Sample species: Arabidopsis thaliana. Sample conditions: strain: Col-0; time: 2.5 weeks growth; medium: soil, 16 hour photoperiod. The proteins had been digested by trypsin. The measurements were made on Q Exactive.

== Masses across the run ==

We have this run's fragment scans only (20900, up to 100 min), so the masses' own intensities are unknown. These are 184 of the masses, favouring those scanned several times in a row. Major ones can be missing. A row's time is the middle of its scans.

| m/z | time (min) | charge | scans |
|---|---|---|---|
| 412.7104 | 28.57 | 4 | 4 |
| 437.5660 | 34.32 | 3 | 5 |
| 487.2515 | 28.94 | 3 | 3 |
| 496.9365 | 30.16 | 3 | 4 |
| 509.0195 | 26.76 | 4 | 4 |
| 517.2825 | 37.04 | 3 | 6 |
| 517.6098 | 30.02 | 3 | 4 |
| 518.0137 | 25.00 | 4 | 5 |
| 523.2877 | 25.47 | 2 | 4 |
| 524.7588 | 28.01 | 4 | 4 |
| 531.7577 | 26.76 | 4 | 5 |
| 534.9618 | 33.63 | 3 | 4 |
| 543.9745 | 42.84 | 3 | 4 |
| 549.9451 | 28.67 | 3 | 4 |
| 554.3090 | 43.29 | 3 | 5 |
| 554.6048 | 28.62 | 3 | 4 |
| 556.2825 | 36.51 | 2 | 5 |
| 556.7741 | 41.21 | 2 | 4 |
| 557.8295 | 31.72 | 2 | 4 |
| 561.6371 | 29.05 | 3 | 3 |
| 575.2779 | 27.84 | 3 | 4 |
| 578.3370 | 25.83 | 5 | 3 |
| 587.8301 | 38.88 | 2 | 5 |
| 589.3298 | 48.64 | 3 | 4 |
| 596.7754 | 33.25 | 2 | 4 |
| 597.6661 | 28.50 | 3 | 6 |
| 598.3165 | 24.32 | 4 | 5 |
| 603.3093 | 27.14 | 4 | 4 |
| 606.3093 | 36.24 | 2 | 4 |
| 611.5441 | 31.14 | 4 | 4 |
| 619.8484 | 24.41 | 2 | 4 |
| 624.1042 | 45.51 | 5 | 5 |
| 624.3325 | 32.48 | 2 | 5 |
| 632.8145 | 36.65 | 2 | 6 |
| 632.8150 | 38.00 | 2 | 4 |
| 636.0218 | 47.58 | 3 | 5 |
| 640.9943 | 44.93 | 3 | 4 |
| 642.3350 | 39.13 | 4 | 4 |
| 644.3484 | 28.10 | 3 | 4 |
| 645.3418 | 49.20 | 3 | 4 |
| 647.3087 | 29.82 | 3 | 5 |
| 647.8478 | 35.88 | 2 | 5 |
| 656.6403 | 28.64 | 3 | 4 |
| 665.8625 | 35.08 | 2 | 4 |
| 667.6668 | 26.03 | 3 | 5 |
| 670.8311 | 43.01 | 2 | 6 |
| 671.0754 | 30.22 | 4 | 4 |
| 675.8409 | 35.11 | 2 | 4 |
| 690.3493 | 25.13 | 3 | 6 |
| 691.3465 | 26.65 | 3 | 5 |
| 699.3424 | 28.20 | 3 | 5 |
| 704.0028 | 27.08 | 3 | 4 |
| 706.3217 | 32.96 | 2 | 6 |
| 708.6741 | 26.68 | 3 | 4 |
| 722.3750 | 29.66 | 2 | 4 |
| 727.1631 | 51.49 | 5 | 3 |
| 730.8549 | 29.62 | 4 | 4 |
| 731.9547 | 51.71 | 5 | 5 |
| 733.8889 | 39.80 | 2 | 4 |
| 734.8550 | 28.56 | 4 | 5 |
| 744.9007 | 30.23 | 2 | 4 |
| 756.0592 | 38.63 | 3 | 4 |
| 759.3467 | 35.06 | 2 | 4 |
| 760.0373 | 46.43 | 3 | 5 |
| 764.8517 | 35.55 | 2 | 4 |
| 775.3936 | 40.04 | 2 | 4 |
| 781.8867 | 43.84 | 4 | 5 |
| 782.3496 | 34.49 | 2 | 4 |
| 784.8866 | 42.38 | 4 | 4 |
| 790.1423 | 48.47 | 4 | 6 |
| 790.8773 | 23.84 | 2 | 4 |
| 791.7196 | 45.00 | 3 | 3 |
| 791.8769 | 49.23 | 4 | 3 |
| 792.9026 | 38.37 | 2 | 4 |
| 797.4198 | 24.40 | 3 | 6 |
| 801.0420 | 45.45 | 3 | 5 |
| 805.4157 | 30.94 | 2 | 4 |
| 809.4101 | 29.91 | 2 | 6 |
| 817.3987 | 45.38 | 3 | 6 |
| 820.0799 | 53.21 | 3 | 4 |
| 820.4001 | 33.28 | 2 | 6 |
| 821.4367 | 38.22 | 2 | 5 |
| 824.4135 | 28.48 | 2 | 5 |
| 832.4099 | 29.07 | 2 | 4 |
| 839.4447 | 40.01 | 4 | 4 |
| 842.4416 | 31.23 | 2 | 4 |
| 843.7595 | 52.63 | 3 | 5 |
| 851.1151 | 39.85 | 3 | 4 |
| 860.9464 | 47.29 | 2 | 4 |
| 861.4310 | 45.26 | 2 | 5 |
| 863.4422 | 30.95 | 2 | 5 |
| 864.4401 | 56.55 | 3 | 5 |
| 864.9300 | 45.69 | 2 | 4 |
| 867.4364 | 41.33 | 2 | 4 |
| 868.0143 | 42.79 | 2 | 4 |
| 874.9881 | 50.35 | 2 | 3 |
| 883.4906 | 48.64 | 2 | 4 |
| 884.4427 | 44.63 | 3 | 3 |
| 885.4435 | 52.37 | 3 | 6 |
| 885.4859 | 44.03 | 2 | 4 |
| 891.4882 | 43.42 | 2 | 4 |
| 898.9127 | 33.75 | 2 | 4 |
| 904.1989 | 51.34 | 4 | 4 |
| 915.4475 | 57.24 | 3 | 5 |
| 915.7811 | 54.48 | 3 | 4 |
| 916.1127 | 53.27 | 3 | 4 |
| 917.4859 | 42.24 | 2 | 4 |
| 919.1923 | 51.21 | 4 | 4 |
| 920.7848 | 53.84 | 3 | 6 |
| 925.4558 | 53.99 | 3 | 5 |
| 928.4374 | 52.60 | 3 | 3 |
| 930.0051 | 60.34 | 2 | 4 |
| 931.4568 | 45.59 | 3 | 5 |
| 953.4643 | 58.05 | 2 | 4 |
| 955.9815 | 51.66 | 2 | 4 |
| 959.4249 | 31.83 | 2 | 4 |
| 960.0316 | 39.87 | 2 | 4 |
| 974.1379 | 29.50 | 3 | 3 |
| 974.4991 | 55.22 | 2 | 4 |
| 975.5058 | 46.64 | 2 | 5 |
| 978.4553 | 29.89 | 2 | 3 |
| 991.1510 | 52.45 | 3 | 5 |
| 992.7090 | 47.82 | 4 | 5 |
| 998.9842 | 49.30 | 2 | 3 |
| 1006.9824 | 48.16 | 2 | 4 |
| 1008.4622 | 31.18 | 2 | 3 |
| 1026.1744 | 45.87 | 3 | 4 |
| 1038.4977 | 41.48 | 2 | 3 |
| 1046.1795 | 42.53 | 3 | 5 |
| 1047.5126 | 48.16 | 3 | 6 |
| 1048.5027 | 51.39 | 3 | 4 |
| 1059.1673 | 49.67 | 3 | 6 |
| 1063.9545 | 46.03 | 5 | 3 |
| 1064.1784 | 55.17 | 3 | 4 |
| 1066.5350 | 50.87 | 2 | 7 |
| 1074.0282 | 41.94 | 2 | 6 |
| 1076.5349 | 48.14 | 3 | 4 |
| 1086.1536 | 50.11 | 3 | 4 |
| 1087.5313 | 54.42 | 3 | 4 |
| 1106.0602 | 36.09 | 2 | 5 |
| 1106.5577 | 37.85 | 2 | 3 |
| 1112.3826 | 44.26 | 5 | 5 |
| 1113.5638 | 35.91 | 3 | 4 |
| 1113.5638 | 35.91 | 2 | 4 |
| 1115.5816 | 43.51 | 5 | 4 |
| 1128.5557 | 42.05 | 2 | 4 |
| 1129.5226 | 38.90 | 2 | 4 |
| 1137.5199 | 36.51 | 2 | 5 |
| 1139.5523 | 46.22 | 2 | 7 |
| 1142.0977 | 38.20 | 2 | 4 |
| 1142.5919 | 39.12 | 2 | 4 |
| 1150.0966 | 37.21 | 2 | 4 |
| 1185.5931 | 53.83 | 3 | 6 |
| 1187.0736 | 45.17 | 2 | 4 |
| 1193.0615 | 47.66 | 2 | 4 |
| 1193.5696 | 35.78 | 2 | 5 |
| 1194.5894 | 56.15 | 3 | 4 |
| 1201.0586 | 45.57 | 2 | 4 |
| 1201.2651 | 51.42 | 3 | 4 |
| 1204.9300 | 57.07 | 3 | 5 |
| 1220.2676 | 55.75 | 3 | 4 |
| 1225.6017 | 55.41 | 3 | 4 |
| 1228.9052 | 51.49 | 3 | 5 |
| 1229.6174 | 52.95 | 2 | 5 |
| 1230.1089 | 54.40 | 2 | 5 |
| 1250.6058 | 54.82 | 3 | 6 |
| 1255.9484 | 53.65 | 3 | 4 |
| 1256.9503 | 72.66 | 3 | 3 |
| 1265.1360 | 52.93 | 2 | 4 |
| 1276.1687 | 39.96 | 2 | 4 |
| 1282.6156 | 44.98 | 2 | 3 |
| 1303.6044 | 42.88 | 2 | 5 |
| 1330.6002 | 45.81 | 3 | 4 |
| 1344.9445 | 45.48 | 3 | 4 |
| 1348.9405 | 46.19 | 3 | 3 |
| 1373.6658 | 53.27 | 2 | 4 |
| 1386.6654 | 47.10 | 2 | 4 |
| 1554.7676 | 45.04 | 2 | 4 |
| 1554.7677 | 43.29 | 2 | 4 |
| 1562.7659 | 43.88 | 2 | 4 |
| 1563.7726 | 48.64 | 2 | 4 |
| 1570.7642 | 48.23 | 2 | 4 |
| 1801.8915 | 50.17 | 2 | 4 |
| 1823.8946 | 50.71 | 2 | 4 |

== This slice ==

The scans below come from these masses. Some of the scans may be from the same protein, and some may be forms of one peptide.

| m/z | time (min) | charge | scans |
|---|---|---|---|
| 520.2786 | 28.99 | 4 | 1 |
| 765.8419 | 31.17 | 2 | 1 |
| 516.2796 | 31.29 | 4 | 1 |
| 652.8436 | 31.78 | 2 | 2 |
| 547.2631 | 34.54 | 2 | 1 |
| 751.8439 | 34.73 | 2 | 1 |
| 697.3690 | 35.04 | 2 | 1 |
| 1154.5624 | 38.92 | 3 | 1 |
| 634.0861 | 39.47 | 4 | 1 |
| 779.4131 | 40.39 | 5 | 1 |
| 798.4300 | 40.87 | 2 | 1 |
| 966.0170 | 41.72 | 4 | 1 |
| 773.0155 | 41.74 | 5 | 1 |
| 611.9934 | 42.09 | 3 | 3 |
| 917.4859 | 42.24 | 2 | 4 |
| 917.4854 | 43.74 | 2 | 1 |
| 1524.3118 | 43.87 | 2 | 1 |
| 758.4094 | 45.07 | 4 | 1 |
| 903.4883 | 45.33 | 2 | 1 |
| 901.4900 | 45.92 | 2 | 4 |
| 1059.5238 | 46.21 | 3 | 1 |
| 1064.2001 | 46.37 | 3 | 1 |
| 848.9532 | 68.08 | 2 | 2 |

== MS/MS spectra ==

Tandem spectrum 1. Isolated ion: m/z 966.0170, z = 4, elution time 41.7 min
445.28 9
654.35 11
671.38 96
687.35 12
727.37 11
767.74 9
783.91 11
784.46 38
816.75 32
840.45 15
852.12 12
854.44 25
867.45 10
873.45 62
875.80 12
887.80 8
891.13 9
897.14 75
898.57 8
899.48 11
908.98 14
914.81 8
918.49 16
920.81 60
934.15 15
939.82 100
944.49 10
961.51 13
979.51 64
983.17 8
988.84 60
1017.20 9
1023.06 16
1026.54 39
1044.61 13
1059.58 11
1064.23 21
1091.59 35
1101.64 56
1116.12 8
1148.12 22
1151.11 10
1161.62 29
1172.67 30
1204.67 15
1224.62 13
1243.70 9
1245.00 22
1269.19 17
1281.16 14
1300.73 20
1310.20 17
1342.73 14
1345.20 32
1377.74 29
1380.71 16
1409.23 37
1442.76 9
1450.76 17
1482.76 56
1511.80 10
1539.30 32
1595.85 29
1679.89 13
Peak annotations:
m/z 445.28: y4
m/z 671.38: y6
m/z 784.46: y7
m/z 1044.61: y9
m/z 1101.64: y10
m/z 1172.67: y11
m/z 1243.70: y12
m/z 1300.73: y13
m/z 1023.06: y19 2+
m/z 1091.59: y20 2+
m/z 1148.12: y21 2+
m/z 1204.67: y22 2+
m/z 1269.19: y23 2+
m/z 1342.73: y24 2+
m/z 1245.00: y33 3+
m/z 687.35: b6
m/z 727.37: b12 2+
m/z 783.91: b13 2+
m/z 1679.89: b14
m/z 840.45: b14 2+
m/z 908.98: b15 2+
m/z 944.49: b16 2+
m/z 1151.11: b19 2+
m/z 767.74: b19 3+
m/z 1224.62: b20 2+
m/z 816.75: b20 3+
m/z 1281.16: b21 2+
m/z 854.44: b21 3+
m/z 873.45: b22 3+
m/z 1345.20: b23 2+
m/z 897.14: b23 3+
m/z 1380.71: b24 2+
m/z 920.81: b24 3+
m/z 1409.23: b25 2+
m/z 939.82: b25 3+
m/z 1482.76: b26 2+
m/z 988.84: b26 3+
m/z 1539.30: b27 2+
m/z 1026.54: b27 3+
m/z 1595.85: b28 2+
m/z 1064.23: b28 3+
m/z 654.35: y6-NH3
m/z 961.51: parent-H2O 4+
Matches:
1) KPENFAKYQAFELIHARWAM[+15.9949]LGAAGFIIPEALNK 99%

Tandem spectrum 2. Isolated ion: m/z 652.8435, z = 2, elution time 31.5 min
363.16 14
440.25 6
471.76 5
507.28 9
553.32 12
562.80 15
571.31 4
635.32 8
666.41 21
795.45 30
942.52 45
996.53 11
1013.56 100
Peak annotations:
m/z 553.32: y4
m/z 666.41: y5
m/z 795.45: y6
m/z 942.52: y7
m/z 471.76: y7 2+
m/z 1013.56: y8
m/z 507.28: y8 2+
m/z 571.31: y9 2+
m/z 996.53: y8-NH3
m/z 562.80: y9-NH3 2+
Matches:
1) YQAFELIH[+57.0215]AR 70%

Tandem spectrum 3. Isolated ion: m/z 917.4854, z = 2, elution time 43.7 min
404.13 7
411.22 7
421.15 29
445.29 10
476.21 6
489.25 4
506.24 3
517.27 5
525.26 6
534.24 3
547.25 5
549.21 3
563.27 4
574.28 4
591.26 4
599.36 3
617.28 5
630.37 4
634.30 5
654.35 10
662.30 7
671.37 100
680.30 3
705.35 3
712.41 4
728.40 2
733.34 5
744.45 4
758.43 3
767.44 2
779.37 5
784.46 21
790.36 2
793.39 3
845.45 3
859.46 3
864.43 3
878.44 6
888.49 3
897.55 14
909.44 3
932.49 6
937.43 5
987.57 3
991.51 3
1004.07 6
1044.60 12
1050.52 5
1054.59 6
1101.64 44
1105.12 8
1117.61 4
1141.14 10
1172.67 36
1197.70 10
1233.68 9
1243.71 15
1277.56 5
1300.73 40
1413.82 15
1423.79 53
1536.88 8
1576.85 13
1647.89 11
Relative to scan 1, this peptide measures about 2027.08 Da lighter. The peaks in common include scan 1's y6, y7, y10, y11, y12 and y13.
Peak annotations:
m/z 671.37: y6
m/z 784.46: y7
m/z 897.55: y8
m/z 1101.64: y10
m/z 1172.67: y11
m/z 1243.71: y12
m/z 1300.73: y13
m/z 1413.82: y14
m/z 1576.85: y15
m/z 1647.89: y16
m/z 534.24: b4
m/z 591.26: b5
m/z 662.30: b6
m/z 733.34: b7
m/z 790.36: b8
m/z 937.43: b9
m/z 1050.52: b10
m/z 654.35: y6-NH3
m/z 563.27: a5
m/z 634.30: a6
m/z 705.35: a7
m/z 909.44: a9
Matches:
1) WAM[+31.9898]LGAAGFIIPEALNK 85%

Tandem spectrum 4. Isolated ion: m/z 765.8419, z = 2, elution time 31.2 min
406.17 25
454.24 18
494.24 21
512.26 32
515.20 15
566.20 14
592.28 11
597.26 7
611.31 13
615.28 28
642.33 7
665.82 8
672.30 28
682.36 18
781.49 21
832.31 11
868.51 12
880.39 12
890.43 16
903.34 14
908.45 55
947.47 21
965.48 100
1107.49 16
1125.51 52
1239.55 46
Peak annotations:
m/z 512.26: y3
m/z 611.31: y4
m/z 682.36: y5
m/z 908.45: y7
m/z 965.48: y8
m/z 1125.51: y9
m/z 1239.55: y10
m/z 406.17: b4
m/z 566.20: b5
m/z 494.24: y3-H2O
m/z 890.43: y7-H2O
m/z 947.47: y8-H2O
m/z 1107.49: y9-H2O
m/z 903.34: b9-NH3
m/z 615.28: int(PEAVW[+31.9898])
Matches:
1) YGANC[+57.0215]GPEAVW[+31.9898]FK 85%

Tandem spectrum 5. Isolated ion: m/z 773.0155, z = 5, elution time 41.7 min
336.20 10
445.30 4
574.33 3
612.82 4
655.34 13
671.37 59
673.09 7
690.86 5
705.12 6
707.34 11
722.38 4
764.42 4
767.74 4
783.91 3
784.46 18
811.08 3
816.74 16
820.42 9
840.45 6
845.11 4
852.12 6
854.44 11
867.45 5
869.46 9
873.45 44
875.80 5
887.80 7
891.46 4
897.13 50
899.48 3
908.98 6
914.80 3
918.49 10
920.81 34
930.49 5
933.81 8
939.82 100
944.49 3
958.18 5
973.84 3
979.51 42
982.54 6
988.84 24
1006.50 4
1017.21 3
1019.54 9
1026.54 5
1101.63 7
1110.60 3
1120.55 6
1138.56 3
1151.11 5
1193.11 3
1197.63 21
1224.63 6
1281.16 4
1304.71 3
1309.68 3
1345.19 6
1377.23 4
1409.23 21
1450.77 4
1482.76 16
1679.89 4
Same neutral mass as scan 1, in a different charge state and at about the same time. The peaks in common include that scan's b25 2+, b25 3+, b26 2+, b26 3+, b27 3+, y6, y7 and y10.
Peak annotations:
m/z 574.33: y5
m/z 671.37: y6
m/z 784.46: y7
m/z 1101.63: y10
m/z 783.91: b13 2+
m/z 1679.89: b14
m/z 840.45: b14 2+
m/z 908.98: b15 2+
m/z 944.49: b16 2+
m/z 1151.11: b19 2+
m/z 767.74: b19 3+
m/z 1224.63: b20 2+
m/z 816.74: b20 3+
m/z 1281.16: b21 2+
m/z 854.44: b21 3+
m/z 1309.68: b22 2+
m/z 873.45: b22 3+
m/z 1345.19: b23 2+
m/z 897.13: b23 3+
m/z 920.81: b24 3+
m/z 1409.23: b25 2+
m/z 939.82: b25 3+
m/z 1482.76: b26 2+
m/z 988.84: b26 3+
m/z 1026.54: b27 3+
Matches:
1) KPENFAKYQAFELIHARWAM[+15.9949]LGAAGFIIPEALNK 90%

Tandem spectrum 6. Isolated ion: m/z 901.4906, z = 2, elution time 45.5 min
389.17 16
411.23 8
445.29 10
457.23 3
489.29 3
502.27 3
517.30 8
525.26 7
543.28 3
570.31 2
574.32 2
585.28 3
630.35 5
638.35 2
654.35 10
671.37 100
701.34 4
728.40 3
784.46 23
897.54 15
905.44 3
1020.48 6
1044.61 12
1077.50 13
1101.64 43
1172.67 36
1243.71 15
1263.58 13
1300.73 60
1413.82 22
Relative to scan 3, the neutral mass is about 31.99 Da lighter. Recurring here: scan 3's y6, y7, y8, y10, y11, y12, y13 and y14. Moved by the same mass: that scan's b9 to 905.44.
Peak annotations:
m/z 574.32: y5
m/z 671.37: y6
m/z 784.46: y7
m/z 897.54: y8
m/z 1044.61: y9
m/z 1101.64: y10
m/z 1172.67: y11
m/z 1243.71: y12
m/z 1300.73: y13
m/z 1413.82: y14
m/z 905.44: b9
m/z 654.35: y6-NH3
m/z 411.23: int(IPEA)
Matches:
1) WAMLGAAGFIIPEALNK 99%

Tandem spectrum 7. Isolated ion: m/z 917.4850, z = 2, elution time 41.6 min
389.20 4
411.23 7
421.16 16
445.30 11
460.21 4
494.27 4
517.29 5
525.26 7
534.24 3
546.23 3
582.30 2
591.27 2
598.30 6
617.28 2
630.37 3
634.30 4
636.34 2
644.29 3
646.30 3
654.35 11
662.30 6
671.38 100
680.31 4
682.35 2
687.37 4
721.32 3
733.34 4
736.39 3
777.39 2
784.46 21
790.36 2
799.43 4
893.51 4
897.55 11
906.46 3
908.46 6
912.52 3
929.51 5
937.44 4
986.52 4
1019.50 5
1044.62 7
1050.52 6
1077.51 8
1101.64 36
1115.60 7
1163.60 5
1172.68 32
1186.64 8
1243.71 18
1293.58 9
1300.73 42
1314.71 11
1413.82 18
Same precursor as scan 3, but 2 min earlier. A modification may sit on another residue here, which would move the fragments between the two sites. Recurring here: scan 3's y6, y7, y8, y10, y11, y12, y13 and y14.
Peak annotations:
m/z 671.38: y6
m/z 784.46: y7
m/z 897.55: y8
m/z 1044.62: y9
m/z 1101.64: y10
m/z 1172.68: y11
m/z 1243.71: y12
m/z 1300.73: y13
m/z 1413.82: y14
m/z 421.16: b3
m/z 534.24: b4
m/z 591.27: b5
m/z 662.30: b6
m/z 733.34: b7
m/z 790.36: b8
m/z 937.44: b9
m/z 1050.52: b10
m/z 1163.60: b11
m/z 654.35: y6-NH3
m/z 644.29: b6-H2O
m/z 634.30: a6
m/z 411.23: int(IPEA)
Matches:
1) W[+31.9898]AMLGAAGFIIPEALNK 60%
2) WAM[+31.9898]LGAAGFIIPEALNK 25%

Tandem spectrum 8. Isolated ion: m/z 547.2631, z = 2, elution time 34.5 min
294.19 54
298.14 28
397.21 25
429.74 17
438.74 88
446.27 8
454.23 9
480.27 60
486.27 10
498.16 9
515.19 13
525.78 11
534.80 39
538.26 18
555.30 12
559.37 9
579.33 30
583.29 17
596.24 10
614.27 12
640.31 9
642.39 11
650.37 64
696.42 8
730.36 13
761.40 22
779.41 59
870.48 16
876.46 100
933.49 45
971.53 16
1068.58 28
Peak annotations:
m/z 294.19: y2
m/z 480.27: y3
m/z 579.33: y4
m/z 650.37: y5
m/z 779.41: y6
m/z 876.46: y7
m/z 438.74: y7 2+
m/z 933.49: y8
m/z 515.19: b5
m/z 614.27: b6
m/z 761.40: y6-H2O
m/z 596.24: b6-H2O
m/z 538.26: parent-H2O 2+
m/z 298.14: int(PEA)
m/z 583.29: int(PEAVW)
m/z 730.36: int(PEAVWF)
Matches:
1) C[+57.0215]GPEAVWFK 99%

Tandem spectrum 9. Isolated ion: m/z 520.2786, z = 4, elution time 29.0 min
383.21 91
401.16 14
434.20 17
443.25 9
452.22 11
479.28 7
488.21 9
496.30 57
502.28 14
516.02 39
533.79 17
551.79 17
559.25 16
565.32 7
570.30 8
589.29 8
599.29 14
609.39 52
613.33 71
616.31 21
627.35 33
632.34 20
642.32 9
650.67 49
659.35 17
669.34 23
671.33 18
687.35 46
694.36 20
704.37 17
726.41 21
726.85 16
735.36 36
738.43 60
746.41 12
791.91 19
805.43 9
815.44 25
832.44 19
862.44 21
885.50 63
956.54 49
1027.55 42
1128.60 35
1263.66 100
Peak annotations: no assignments
Matches: unidentified

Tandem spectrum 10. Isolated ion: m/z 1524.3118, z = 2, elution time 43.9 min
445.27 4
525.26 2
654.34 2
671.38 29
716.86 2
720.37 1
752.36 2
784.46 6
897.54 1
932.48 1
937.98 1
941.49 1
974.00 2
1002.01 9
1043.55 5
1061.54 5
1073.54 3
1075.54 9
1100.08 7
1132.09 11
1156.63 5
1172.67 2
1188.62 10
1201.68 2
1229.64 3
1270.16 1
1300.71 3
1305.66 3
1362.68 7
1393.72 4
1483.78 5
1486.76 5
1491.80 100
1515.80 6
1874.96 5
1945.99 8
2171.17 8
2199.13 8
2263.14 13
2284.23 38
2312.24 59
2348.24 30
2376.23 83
Peak annotations:
m/z 445.27: y4
m/z 671.38: y6
m/z 784.46: y7
m/z 897.54: y8
m/z 1172.67: y11
m/z 1300.71: y13
m/z 752.36: b6
m/z 1073.54: b9
m/z 1229.64: b10
m/z 1486.76: b12
m/z 1874.96: b16
m/z 937.98: b16 2+
m/z 1945.99: b17
m/z 1002.01: b18 2+
m/z 1075.54: b19 2+
m/z 2263.14: b20
m/z 1132.09: b20 2+
m/z 2376.23: b21
m/z 1188.62: b21 2+
m/z 1393.72: b25 2+
m/z 654.34: y6-NH3
m/z 2312.24: b21-CH4SO
m/z 2348.24: a21
m/z 1491.80: parent-CH4SO 2+
Matches:
1) YQAFELIHARWAM[+15.9949]LGAAGFIIPEALNK selected as M+1 99%

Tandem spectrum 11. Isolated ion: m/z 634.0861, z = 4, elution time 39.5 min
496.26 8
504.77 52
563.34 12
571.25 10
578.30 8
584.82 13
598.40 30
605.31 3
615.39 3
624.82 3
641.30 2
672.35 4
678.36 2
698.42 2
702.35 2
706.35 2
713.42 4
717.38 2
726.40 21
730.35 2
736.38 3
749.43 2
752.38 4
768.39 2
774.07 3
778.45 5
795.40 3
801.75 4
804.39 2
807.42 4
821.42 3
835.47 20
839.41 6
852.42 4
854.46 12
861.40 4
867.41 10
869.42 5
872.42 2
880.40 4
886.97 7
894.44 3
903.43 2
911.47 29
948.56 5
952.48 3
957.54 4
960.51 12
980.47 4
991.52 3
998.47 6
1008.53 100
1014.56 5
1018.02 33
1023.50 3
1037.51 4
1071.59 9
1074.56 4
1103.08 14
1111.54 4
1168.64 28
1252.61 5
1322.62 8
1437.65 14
Peak annotations:
m/z 598.40: y6
m/z 713.42: y7
m/z 957.54: y9
m/z 1014.56: y10
m/z 1071.59: y11
m/z 1168.64: y12
m/z 584.82: y12 2+
m/z 886.97: y17 2+
m/z 960.51: y18 2+
m/z 1018.02: y19 2+
m/z 1074.56: y20 2+
m/z 1103.08: y21 2+
m/z 807.42: y23 3+
m/z 872.42: b8-H2O
m/z 571.25: int(PGGPFD)
Matches:
1) ITNGLDFED[-18.0106]KLHPGGPFDPLGLAK 60%
2) ITNGLDFE[-18.0106]DKLHPGGPFDPLGLAK 25%

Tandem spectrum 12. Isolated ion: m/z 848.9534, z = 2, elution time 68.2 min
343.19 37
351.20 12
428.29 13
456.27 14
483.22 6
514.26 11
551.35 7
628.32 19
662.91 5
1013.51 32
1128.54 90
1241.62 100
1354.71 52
Peak annotations:
m/z 351.20: y3
m/z 514.26: y4
m/z 628.32: y5
m/z 1013.51: y9
m/z 1128.54: y10
m/z 1241.62: y11
m/z 1354.71: y12
m/z 456.27: b5
m/z 551.35: b6-H2O
Matches:
1) TGALLLDGNTLNYFGK 90%

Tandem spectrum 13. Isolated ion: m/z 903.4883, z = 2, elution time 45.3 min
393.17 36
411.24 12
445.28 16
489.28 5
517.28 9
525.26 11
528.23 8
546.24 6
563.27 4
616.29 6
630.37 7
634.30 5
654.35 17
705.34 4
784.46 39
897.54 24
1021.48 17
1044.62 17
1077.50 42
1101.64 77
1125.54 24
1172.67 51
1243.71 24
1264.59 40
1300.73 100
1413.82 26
Compared with scan 6, the neutral mass is about 4.00 Da heavier. The peaks in common include that scan's y7, y8, y9, y10, y11, y12, y13 and y14.
Peak annotations:
m/z 445.28: y4
m/z 784.46: y7
m/z 897.54: y8
m/z 1044.62: y9
m/z 1101.64: y10
m/z 1172.67: y11
m/z 1243.71: y12
m/z 1300.73: y13
m/z 1413.82: y14
m/z 563.27: b5
m/z 634.30: b6
m/z 705.34: b7
m/z 654.35: y6-NH3
m/z 616.29: b6-H2O
Matches:
1) W[+3.9949]AMLGAAGFIIPEALNK 85%

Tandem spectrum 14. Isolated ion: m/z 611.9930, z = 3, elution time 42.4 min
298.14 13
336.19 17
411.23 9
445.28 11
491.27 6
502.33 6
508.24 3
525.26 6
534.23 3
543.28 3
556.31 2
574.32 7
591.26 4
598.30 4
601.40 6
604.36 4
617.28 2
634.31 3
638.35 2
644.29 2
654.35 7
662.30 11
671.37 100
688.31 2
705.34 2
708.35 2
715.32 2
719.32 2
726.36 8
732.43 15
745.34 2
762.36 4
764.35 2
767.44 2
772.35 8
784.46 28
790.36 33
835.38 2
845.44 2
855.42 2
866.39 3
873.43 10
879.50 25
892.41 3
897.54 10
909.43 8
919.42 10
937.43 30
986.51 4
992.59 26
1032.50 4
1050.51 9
Peak annotations:
m/z 445.28: y4
m/z 574.32: y5
m/z 671.37: y6
m/z 336.19: y6 2+
m/z 784.46: y7
m/z 897.54: y8
m/z 591.26: b5
m/z 662.30: b6
m/z 790.36: b8
m/z 937.43: b9
m/z 1050.51: b10
m/z 556.31: y5-H2O
m/z 654.35: y6-NH3
m/z 644.29: b6-H2O
m/z 715.32: b7-H2O
m/z 772.35: b8-H2O
m/z 919.42: b9-H2O
m/z 1032.50: b10-H2O
m/z 762.36: a8
m/z 909.43: a9
m/z 298.14: int(PEA)
m/z 411.23: int(IPEA)
Matches:
1) W[+31.9898]AMLGAAGFIIPEALNK 50%
2) WAM[+31.9898]LGAAGFIIPEALNK 35%

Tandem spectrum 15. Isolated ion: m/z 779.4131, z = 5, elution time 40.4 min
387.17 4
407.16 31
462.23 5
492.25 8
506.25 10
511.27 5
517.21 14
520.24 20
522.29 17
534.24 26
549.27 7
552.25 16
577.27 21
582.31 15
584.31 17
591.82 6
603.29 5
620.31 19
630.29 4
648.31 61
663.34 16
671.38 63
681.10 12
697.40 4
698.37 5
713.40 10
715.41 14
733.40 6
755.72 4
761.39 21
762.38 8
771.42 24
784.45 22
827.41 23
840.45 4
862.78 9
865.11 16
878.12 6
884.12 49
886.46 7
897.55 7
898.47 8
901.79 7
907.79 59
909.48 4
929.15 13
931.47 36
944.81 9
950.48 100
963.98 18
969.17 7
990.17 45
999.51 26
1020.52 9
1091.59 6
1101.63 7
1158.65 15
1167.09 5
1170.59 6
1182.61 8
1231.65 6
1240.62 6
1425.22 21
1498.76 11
Peak annotations: no assignments
Matches: not identified

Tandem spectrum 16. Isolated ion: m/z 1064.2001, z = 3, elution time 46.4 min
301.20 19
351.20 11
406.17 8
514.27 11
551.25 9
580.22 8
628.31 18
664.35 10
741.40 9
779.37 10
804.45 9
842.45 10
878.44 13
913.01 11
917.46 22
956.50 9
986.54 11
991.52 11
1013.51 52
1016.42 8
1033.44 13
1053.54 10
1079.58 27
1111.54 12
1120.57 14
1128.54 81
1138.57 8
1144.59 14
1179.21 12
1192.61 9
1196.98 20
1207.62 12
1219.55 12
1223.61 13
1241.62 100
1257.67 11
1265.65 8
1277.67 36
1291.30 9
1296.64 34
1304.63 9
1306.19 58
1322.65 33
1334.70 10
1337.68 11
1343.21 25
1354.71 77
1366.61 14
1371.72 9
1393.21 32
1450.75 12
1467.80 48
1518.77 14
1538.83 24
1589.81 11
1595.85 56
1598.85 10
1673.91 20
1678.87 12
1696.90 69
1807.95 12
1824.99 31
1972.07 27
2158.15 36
Relative to scan 12, the neutral mass is about 1493.69 Da heavier. Recurring here: scan 12's y3, y4, y5, y9, y10, y11 and y12.
Peak annotations:
m/z 351.20: y3
m/z 514.27: y4
m/z 628.31: y5
m/z 741.40: y6
m/z 842.45: y7
m/z 1013.51: y9
m/z 1128.54: y10
m/z 1241.62: y11
m/z 1354.71: y12
m/z 1467.80: y13
m/z 1538.83: y14
m/z 1595.85: y15
m/z 1696.90: y16
m/z 1824.99: y17
m/z 913.01: y17 2+
m/z 1972.07: y18
m/z 986.54: y18 2+
m/z 2158.15: y19
m/z 1079.58: y19 2+
m/z 1277.67: y23 2+
m/z 1306.19: y24 2+
m/z 1393.21: y25 2+
m/z 580.22: b5
m/z 1033.44: b10
m/z 1366.61: b12
m/z 1223.61: y11-H2O
m/z 1337.68: y12-NH3
m/z 1016.42: b10-NH3
Matches:
1) YGANC[+71.0371]GPEAVWFKTGALLLDGNTLNYFGK 90%

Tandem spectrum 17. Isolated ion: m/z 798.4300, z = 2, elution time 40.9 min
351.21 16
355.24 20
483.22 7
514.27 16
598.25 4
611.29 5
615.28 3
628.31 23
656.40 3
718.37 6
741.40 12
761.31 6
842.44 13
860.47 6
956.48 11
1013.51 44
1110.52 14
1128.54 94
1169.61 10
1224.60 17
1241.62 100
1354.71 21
Compared with scan 12, the neutral mass is about 101.05 Da lighter. Shared peaks include that scan's y4, y5, y9, y10, y11 and y12.
Peak annotations:
m/z 514.27: y4
m/z 628.31: y5
m/z 741.40: y6
m/z 842.44: y7
m/z 956.48: y8
m/z 1013.51: y9
m/z 1128.54: y10
m/z 1241.62: y11
m/z 1354.71: y12
m/z 355.24: b4
m/z 611.29: y5-NH3
m/z 1110.52: y10-H2O
m/z 1224.60: y11-NH3
Matches:
1) GALLLDGNTLNYFGK 99%

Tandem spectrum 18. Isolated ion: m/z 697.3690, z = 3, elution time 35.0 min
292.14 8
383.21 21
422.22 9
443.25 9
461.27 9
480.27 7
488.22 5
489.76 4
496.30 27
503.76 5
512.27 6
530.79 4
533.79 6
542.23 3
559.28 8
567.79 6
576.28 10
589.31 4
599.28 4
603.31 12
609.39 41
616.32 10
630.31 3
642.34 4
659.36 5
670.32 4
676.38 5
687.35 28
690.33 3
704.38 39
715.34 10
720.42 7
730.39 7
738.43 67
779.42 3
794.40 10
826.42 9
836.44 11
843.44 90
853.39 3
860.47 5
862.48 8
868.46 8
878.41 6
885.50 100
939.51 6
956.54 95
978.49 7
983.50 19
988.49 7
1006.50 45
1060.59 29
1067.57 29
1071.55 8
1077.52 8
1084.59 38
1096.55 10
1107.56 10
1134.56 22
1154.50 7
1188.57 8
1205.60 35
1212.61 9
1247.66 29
Peak annotations:
m/z 496.30: y4
m/z 609.39: y5
m/z 738.43: y6
m/z 885.50: y7
m/z 443.25: y7 2+
m/z 956.54: y8
m/z 1084.59: y9
m/z 1247.66: y10
m/z 868.46: y14 2+
m/z 616.32: b5
m/z 687.35: b6
m/z 843.44: b7
m/z 422.22: b7 2+
m/z 1006.50: b8
m/z 503.76: b8 2+
m/z 1134.56: b9
m/z 567.79: b9 2+
m/z 1205.60: b10
m/z 603.31: b10 2+
m/z 720.42: y6-H2O
m/z 939.51: y8-NH3
m/z 1067.57: y9-NH3
m/z 533.79: y9-H2O 2+
m/z 599.28: b5-NH3
m/z 670.32: b6-NH3
m/z 826.42: b7-NH3
m/z 988.49: b8-H2O
m/z 559.28: b9-NH3 2+
m/z 1188.57: b10-NH3
m/z 659.36: a6
Matches:
1) KPENFAK[+27.9949]YQAFELIHAR 90%

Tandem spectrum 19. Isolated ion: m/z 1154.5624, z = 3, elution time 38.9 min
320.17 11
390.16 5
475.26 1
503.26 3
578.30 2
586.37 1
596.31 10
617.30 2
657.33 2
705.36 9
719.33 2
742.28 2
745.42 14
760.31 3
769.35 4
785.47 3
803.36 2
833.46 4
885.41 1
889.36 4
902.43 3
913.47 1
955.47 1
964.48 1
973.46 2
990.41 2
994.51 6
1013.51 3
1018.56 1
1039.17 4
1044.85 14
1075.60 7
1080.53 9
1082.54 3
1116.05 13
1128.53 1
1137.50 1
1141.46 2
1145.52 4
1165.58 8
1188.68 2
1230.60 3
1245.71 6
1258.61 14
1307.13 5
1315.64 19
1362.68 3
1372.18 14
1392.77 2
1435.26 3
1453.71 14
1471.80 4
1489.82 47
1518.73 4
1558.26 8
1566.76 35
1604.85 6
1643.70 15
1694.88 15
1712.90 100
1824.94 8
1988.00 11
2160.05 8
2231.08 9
Peak annotations:
m/z 705.36: y6
m/z 833.46: y7
m/z 1018.56: y8
m/z 1075.60: y9
m/z 1188.68: y10
m/z 1245.71: y11
m/z 1392.77: y12
m/z 1489.82: y13
m/z 745.42: y13 2+
m/z 1604.85: y14
m/z 1824.94: y16
m/z 1988.00: y17
m/z 994.51: y17 2+
m/z 2160.05: y19
m/z 1080.53: y19 2+
m/z 2231.08: y20
m/z 1116.05: y20 2+
m/z 1165.58: y21 2+
m/z 1258.61: y23 2+
m/z 1315.64: y24 2+
m/z 1372.18: y25 2+
m/z 1453.71: y26 2+
m/z 1566.76: y28 2+
m/z 1044.85: y28 3+
m/z 1082.54: y29 3+
m/z 719.33: b6
m/z 1307.13: y24-NH3 2+
m/z 1558.26: y28-NH3 2+
m/z 617.30: int(PEYLN)
Matches:
1) SEIPEYLNGEVAGDYGYDPFGLGK[+57.0215]KPENFAK 85%

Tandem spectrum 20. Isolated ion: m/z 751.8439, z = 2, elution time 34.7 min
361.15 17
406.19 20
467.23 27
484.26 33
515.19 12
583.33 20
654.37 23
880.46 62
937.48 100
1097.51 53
Relative to scan 4, this peptide measures about 28.00 Da lighter. Moved by the same mass: that scan's y3 to 484.26, y4 to 583.33, y5 to 654.37, y7 to 880.46, y8 to 937.48.
Peak annotations:
m/z 484.26: y3
m/z 583.33: y4
m/z 654.37: y5
m/z 880.46: y7
m/z 937.48: y8
m/z 1097.51: y9
m/z 467.23: y3-NH3
Matches:
1) YGANC[+57.0215]GPEAVW[+3.9949]FK 85%

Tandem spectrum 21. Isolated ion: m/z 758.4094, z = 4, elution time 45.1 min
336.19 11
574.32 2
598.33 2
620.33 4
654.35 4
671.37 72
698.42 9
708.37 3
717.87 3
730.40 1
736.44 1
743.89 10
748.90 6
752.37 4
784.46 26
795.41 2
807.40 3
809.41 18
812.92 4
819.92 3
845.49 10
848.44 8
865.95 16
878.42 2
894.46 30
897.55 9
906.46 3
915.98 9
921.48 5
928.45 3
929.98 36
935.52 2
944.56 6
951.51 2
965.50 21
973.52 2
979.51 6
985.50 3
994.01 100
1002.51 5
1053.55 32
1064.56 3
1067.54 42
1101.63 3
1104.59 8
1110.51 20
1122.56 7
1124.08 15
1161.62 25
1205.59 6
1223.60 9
Against scan 6, the neutral mass is about 1228.64 Da heavier. Recurring here: scan 6's y5, y6, y7, y8 and y10.
Peak annotations:
m/z 574.32: y5
m/z 671.37: y6
m/z 336.19: y6 2+
m/z 784.46: y7
m/z 897.55: y8
m/z 1101.63: y10
m/z 752.37: b6
m/z 1002.51: b8
m/z 708.37: b11 2+
m/z 743.89: b12 2+
m/z 809.41: b13 2+
m/z 865.95: b14 2+
m/z 894.46: b15 2+
m/z 929.98: b16 2+
m/z 620.33: b16 3+
m/z 965.50: b17 2+
m/z 994.01: b18 2+
m/z 1067.54: b19 2+
m/z 1124.08: b20 2+
m/z 654.35: y6-NH3
m/z 921.48: b16-NH3 2+
m/z 985.50: b18-NH3 2+
Matches:
1) YQAFELIHARWAMLGAAGFIIPEALNK 99%

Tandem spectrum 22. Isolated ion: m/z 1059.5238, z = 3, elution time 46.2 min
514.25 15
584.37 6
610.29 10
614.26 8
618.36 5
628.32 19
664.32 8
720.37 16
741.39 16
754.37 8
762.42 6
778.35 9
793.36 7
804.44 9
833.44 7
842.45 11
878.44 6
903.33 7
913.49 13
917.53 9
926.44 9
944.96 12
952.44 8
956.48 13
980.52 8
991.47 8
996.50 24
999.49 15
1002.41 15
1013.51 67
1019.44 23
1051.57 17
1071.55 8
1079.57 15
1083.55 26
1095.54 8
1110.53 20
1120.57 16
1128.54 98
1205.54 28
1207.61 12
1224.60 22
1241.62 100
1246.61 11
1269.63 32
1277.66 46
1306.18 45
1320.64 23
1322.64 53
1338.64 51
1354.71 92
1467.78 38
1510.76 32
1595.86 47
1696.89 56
Compared with scan 16, the neutral mass is about 14.03 Da lighter. Recurring here: that scan's y11, y12, y13, y15, y16, y19 2+, y23 2+ and y24 2+.
Peak annotations:
m/z 741.39: y6
m/z 842.45: y7
m/z 956.48: y8
m/z 1013.51: y9
m/z 1128.54: y10
m/z 1241.62: y11
m/z 1354.71: y12
m/z 1467.78: y13
m/z 1595.86: y15
m/z 1696.89: y16
m/z 1079.57: y19 2+
m/z 1277.66: y23 2+
m/z 1306.18: y24 2+
m/z 1019.44: b10
m/z 1110.53: y10-H2O
m/z 1224.60: y11-NH3
m/z 903.33: b9-NH3
m/z 1002.41: b10-NH3
Matches:
1) YGANC[+57.0215]GPEAVWFKTGALLLDGNTLNYFGK 90%

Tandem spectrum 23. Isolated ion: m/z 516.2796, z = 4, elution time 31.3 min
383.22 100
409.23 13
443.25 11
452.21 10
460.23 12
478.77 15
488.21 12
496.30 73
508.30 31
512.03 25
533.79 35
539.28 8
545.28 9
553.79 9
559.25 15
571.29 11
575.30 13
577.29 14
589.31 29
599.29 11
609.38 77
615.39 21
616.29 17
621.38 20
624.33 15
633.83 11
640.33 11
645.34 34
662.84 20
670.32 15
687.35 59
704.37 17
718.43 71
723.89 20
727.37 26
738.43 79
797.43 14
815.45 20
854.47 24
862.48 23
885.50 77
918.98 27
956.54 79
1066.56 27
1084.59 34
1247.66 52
Relative to scan 18, the neutral mass is about 28.00 Da lighter. Shared peaks include that scan's y4, y5, y6, y7, y7 2+, y8, y9 and y10. Moved by the same mass, divided by the ion's charge: that scan's b7 to 815.45, b9 2+ to 553.79, b10 2+ to 589.31, y14 2+ to 854.47.
Peak annotations:
m/z 383.22: y3
m/z 496.30: y4
m/z 609.38: y5
m/z 738.43: y6
m/z 885.50: y7
m/z 443.25: y7 2+
m/z 956.54: y8
m/z 478.77: y8 2+
m/z 1084.59: y9
m/z 1247.66: y10
m/z 624.33: y10 2+
m/z 723.89: y12 2+
m/z 797.43: y13 2+
m/z 854.47: y14 2+
m/z 918.98: y15 2+
m/z 645.34: y16 3+
m/z 687.35: b6
m/z 815.45: b7
m/z 553.79: b9 2+
m/z 589.31: b10 2+
m/z 662.84: b11 2+
m/z 727.37: b12 2+
m/z 533.79: y9-H2O 2+
m/z 452.21: b4-NH3
m/z 599.29: b5-NH3
m/z 670.32: b6-NH3
m/z 545.28: b9-NH3 2+
m/z 512.03: parent-NH3 4+
m/z 488.21: int(PENF)
Matches:
1) KPENFAKYQAFELIHAR 99%

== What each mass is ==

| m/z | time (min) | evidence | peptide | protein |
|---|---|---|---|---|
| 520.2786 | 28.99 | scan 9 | unknown | - |
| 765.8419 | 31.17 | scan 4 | YGANC[+57.0215]GPEAVW[+31.9898]FK | LHCB5 |
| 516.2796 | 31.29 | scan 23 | KPENFAKYQAFELIHAR | LHCB5 |
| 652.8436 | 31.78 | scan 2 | YQAFELIH[+57.0215]AR (uncertain) | LHCB5, if the peptide is right |
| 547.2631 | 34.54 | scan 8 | C[+57.0215]GPEAVWFK | LHCB5 |
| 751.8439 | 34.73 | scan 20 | YGANC[+57.0215]GPEAVW[+3.9949]FK | LHCB5 |
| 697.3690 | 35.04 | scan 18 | KPENFAK[+27.9949]YQAFELIHAR | LHCB5 |
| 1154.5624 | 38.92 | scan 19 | SEIPEYLNGEVAGDYGYDPFGLGK[+57.0215]KPENFAK | LHCB5 |
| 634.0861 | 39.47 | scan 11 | ITNGLDFED[-18.0106]KLHPGGPFDPLGLAK (site uncertain) | LHCB5 |
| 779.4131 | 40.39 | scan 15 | unknown | - |
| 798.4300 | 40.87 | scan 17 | GALLLDGNTLNYFGK | LHCB5 |
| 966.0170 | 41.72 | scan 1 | KPENFAKYQAFELIHARWAM[+15.9949]LGAAGFIIPEALNK | LHCB5 |
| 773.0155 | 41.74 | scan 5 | KPENFAKYQAFELIHARWAM[+15.9949]LGAAGFIIPEALNK | LHCB5 |
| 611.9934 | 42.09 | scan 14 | W[+31.9898]AMLGAAGFIIPEALNK (site uncertain) | LHCB5 |
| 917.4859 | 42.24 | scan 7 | W[+31.9898]AMLGAAGFIIPEALNK (site uncertain) | LHCB5 |
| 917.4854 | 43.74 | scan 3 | WAM[+31.9898]LGAAGFIIPEALNK | LHCB5 |
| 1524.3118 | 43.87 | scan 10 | YQAFELIHARWAM[+15.9949]LGAAGFIIPEALNK selected as M+1 | LHCB5 |
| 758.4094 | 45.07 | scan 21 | YQAFELIHARWAMLGAAGFIIPEALNK | LHCB5 |
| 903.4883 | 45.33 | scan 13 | W[+3.9949]AMLGAAGFIIPEALNK | LHCB5 |
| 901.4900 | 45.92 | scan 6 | WAMLGAAGFIIPEALNK | LHCB5 |
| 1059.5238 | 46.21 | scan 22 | YGANC[+57.0215]GPEAVWFKTGALLLDGNTLNYFGK | LHCB5 |
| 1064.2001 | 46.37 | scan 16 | YGANC[+71.0371]GPEAVWFKTGALLLDGNTLNYFGK | LHCB5 |
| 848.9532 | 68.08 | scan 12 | TGALLLDGNTLNYFGK | LHCB5 |

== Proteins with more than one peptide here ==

- Scans 1, 3, 4, 5, 6, 7, 8, 10, 11, 12, 13, 14, 16, 17, 18, 19, 20, 21, 22 and 23: 11 peptides of Chlorophyll a-b binding protein CP26, chloroplastic (LHCB5, Q9XF89). These scans cover residues 79-165 and 190-213 of its 280 residues. Scan 2 may belong here too.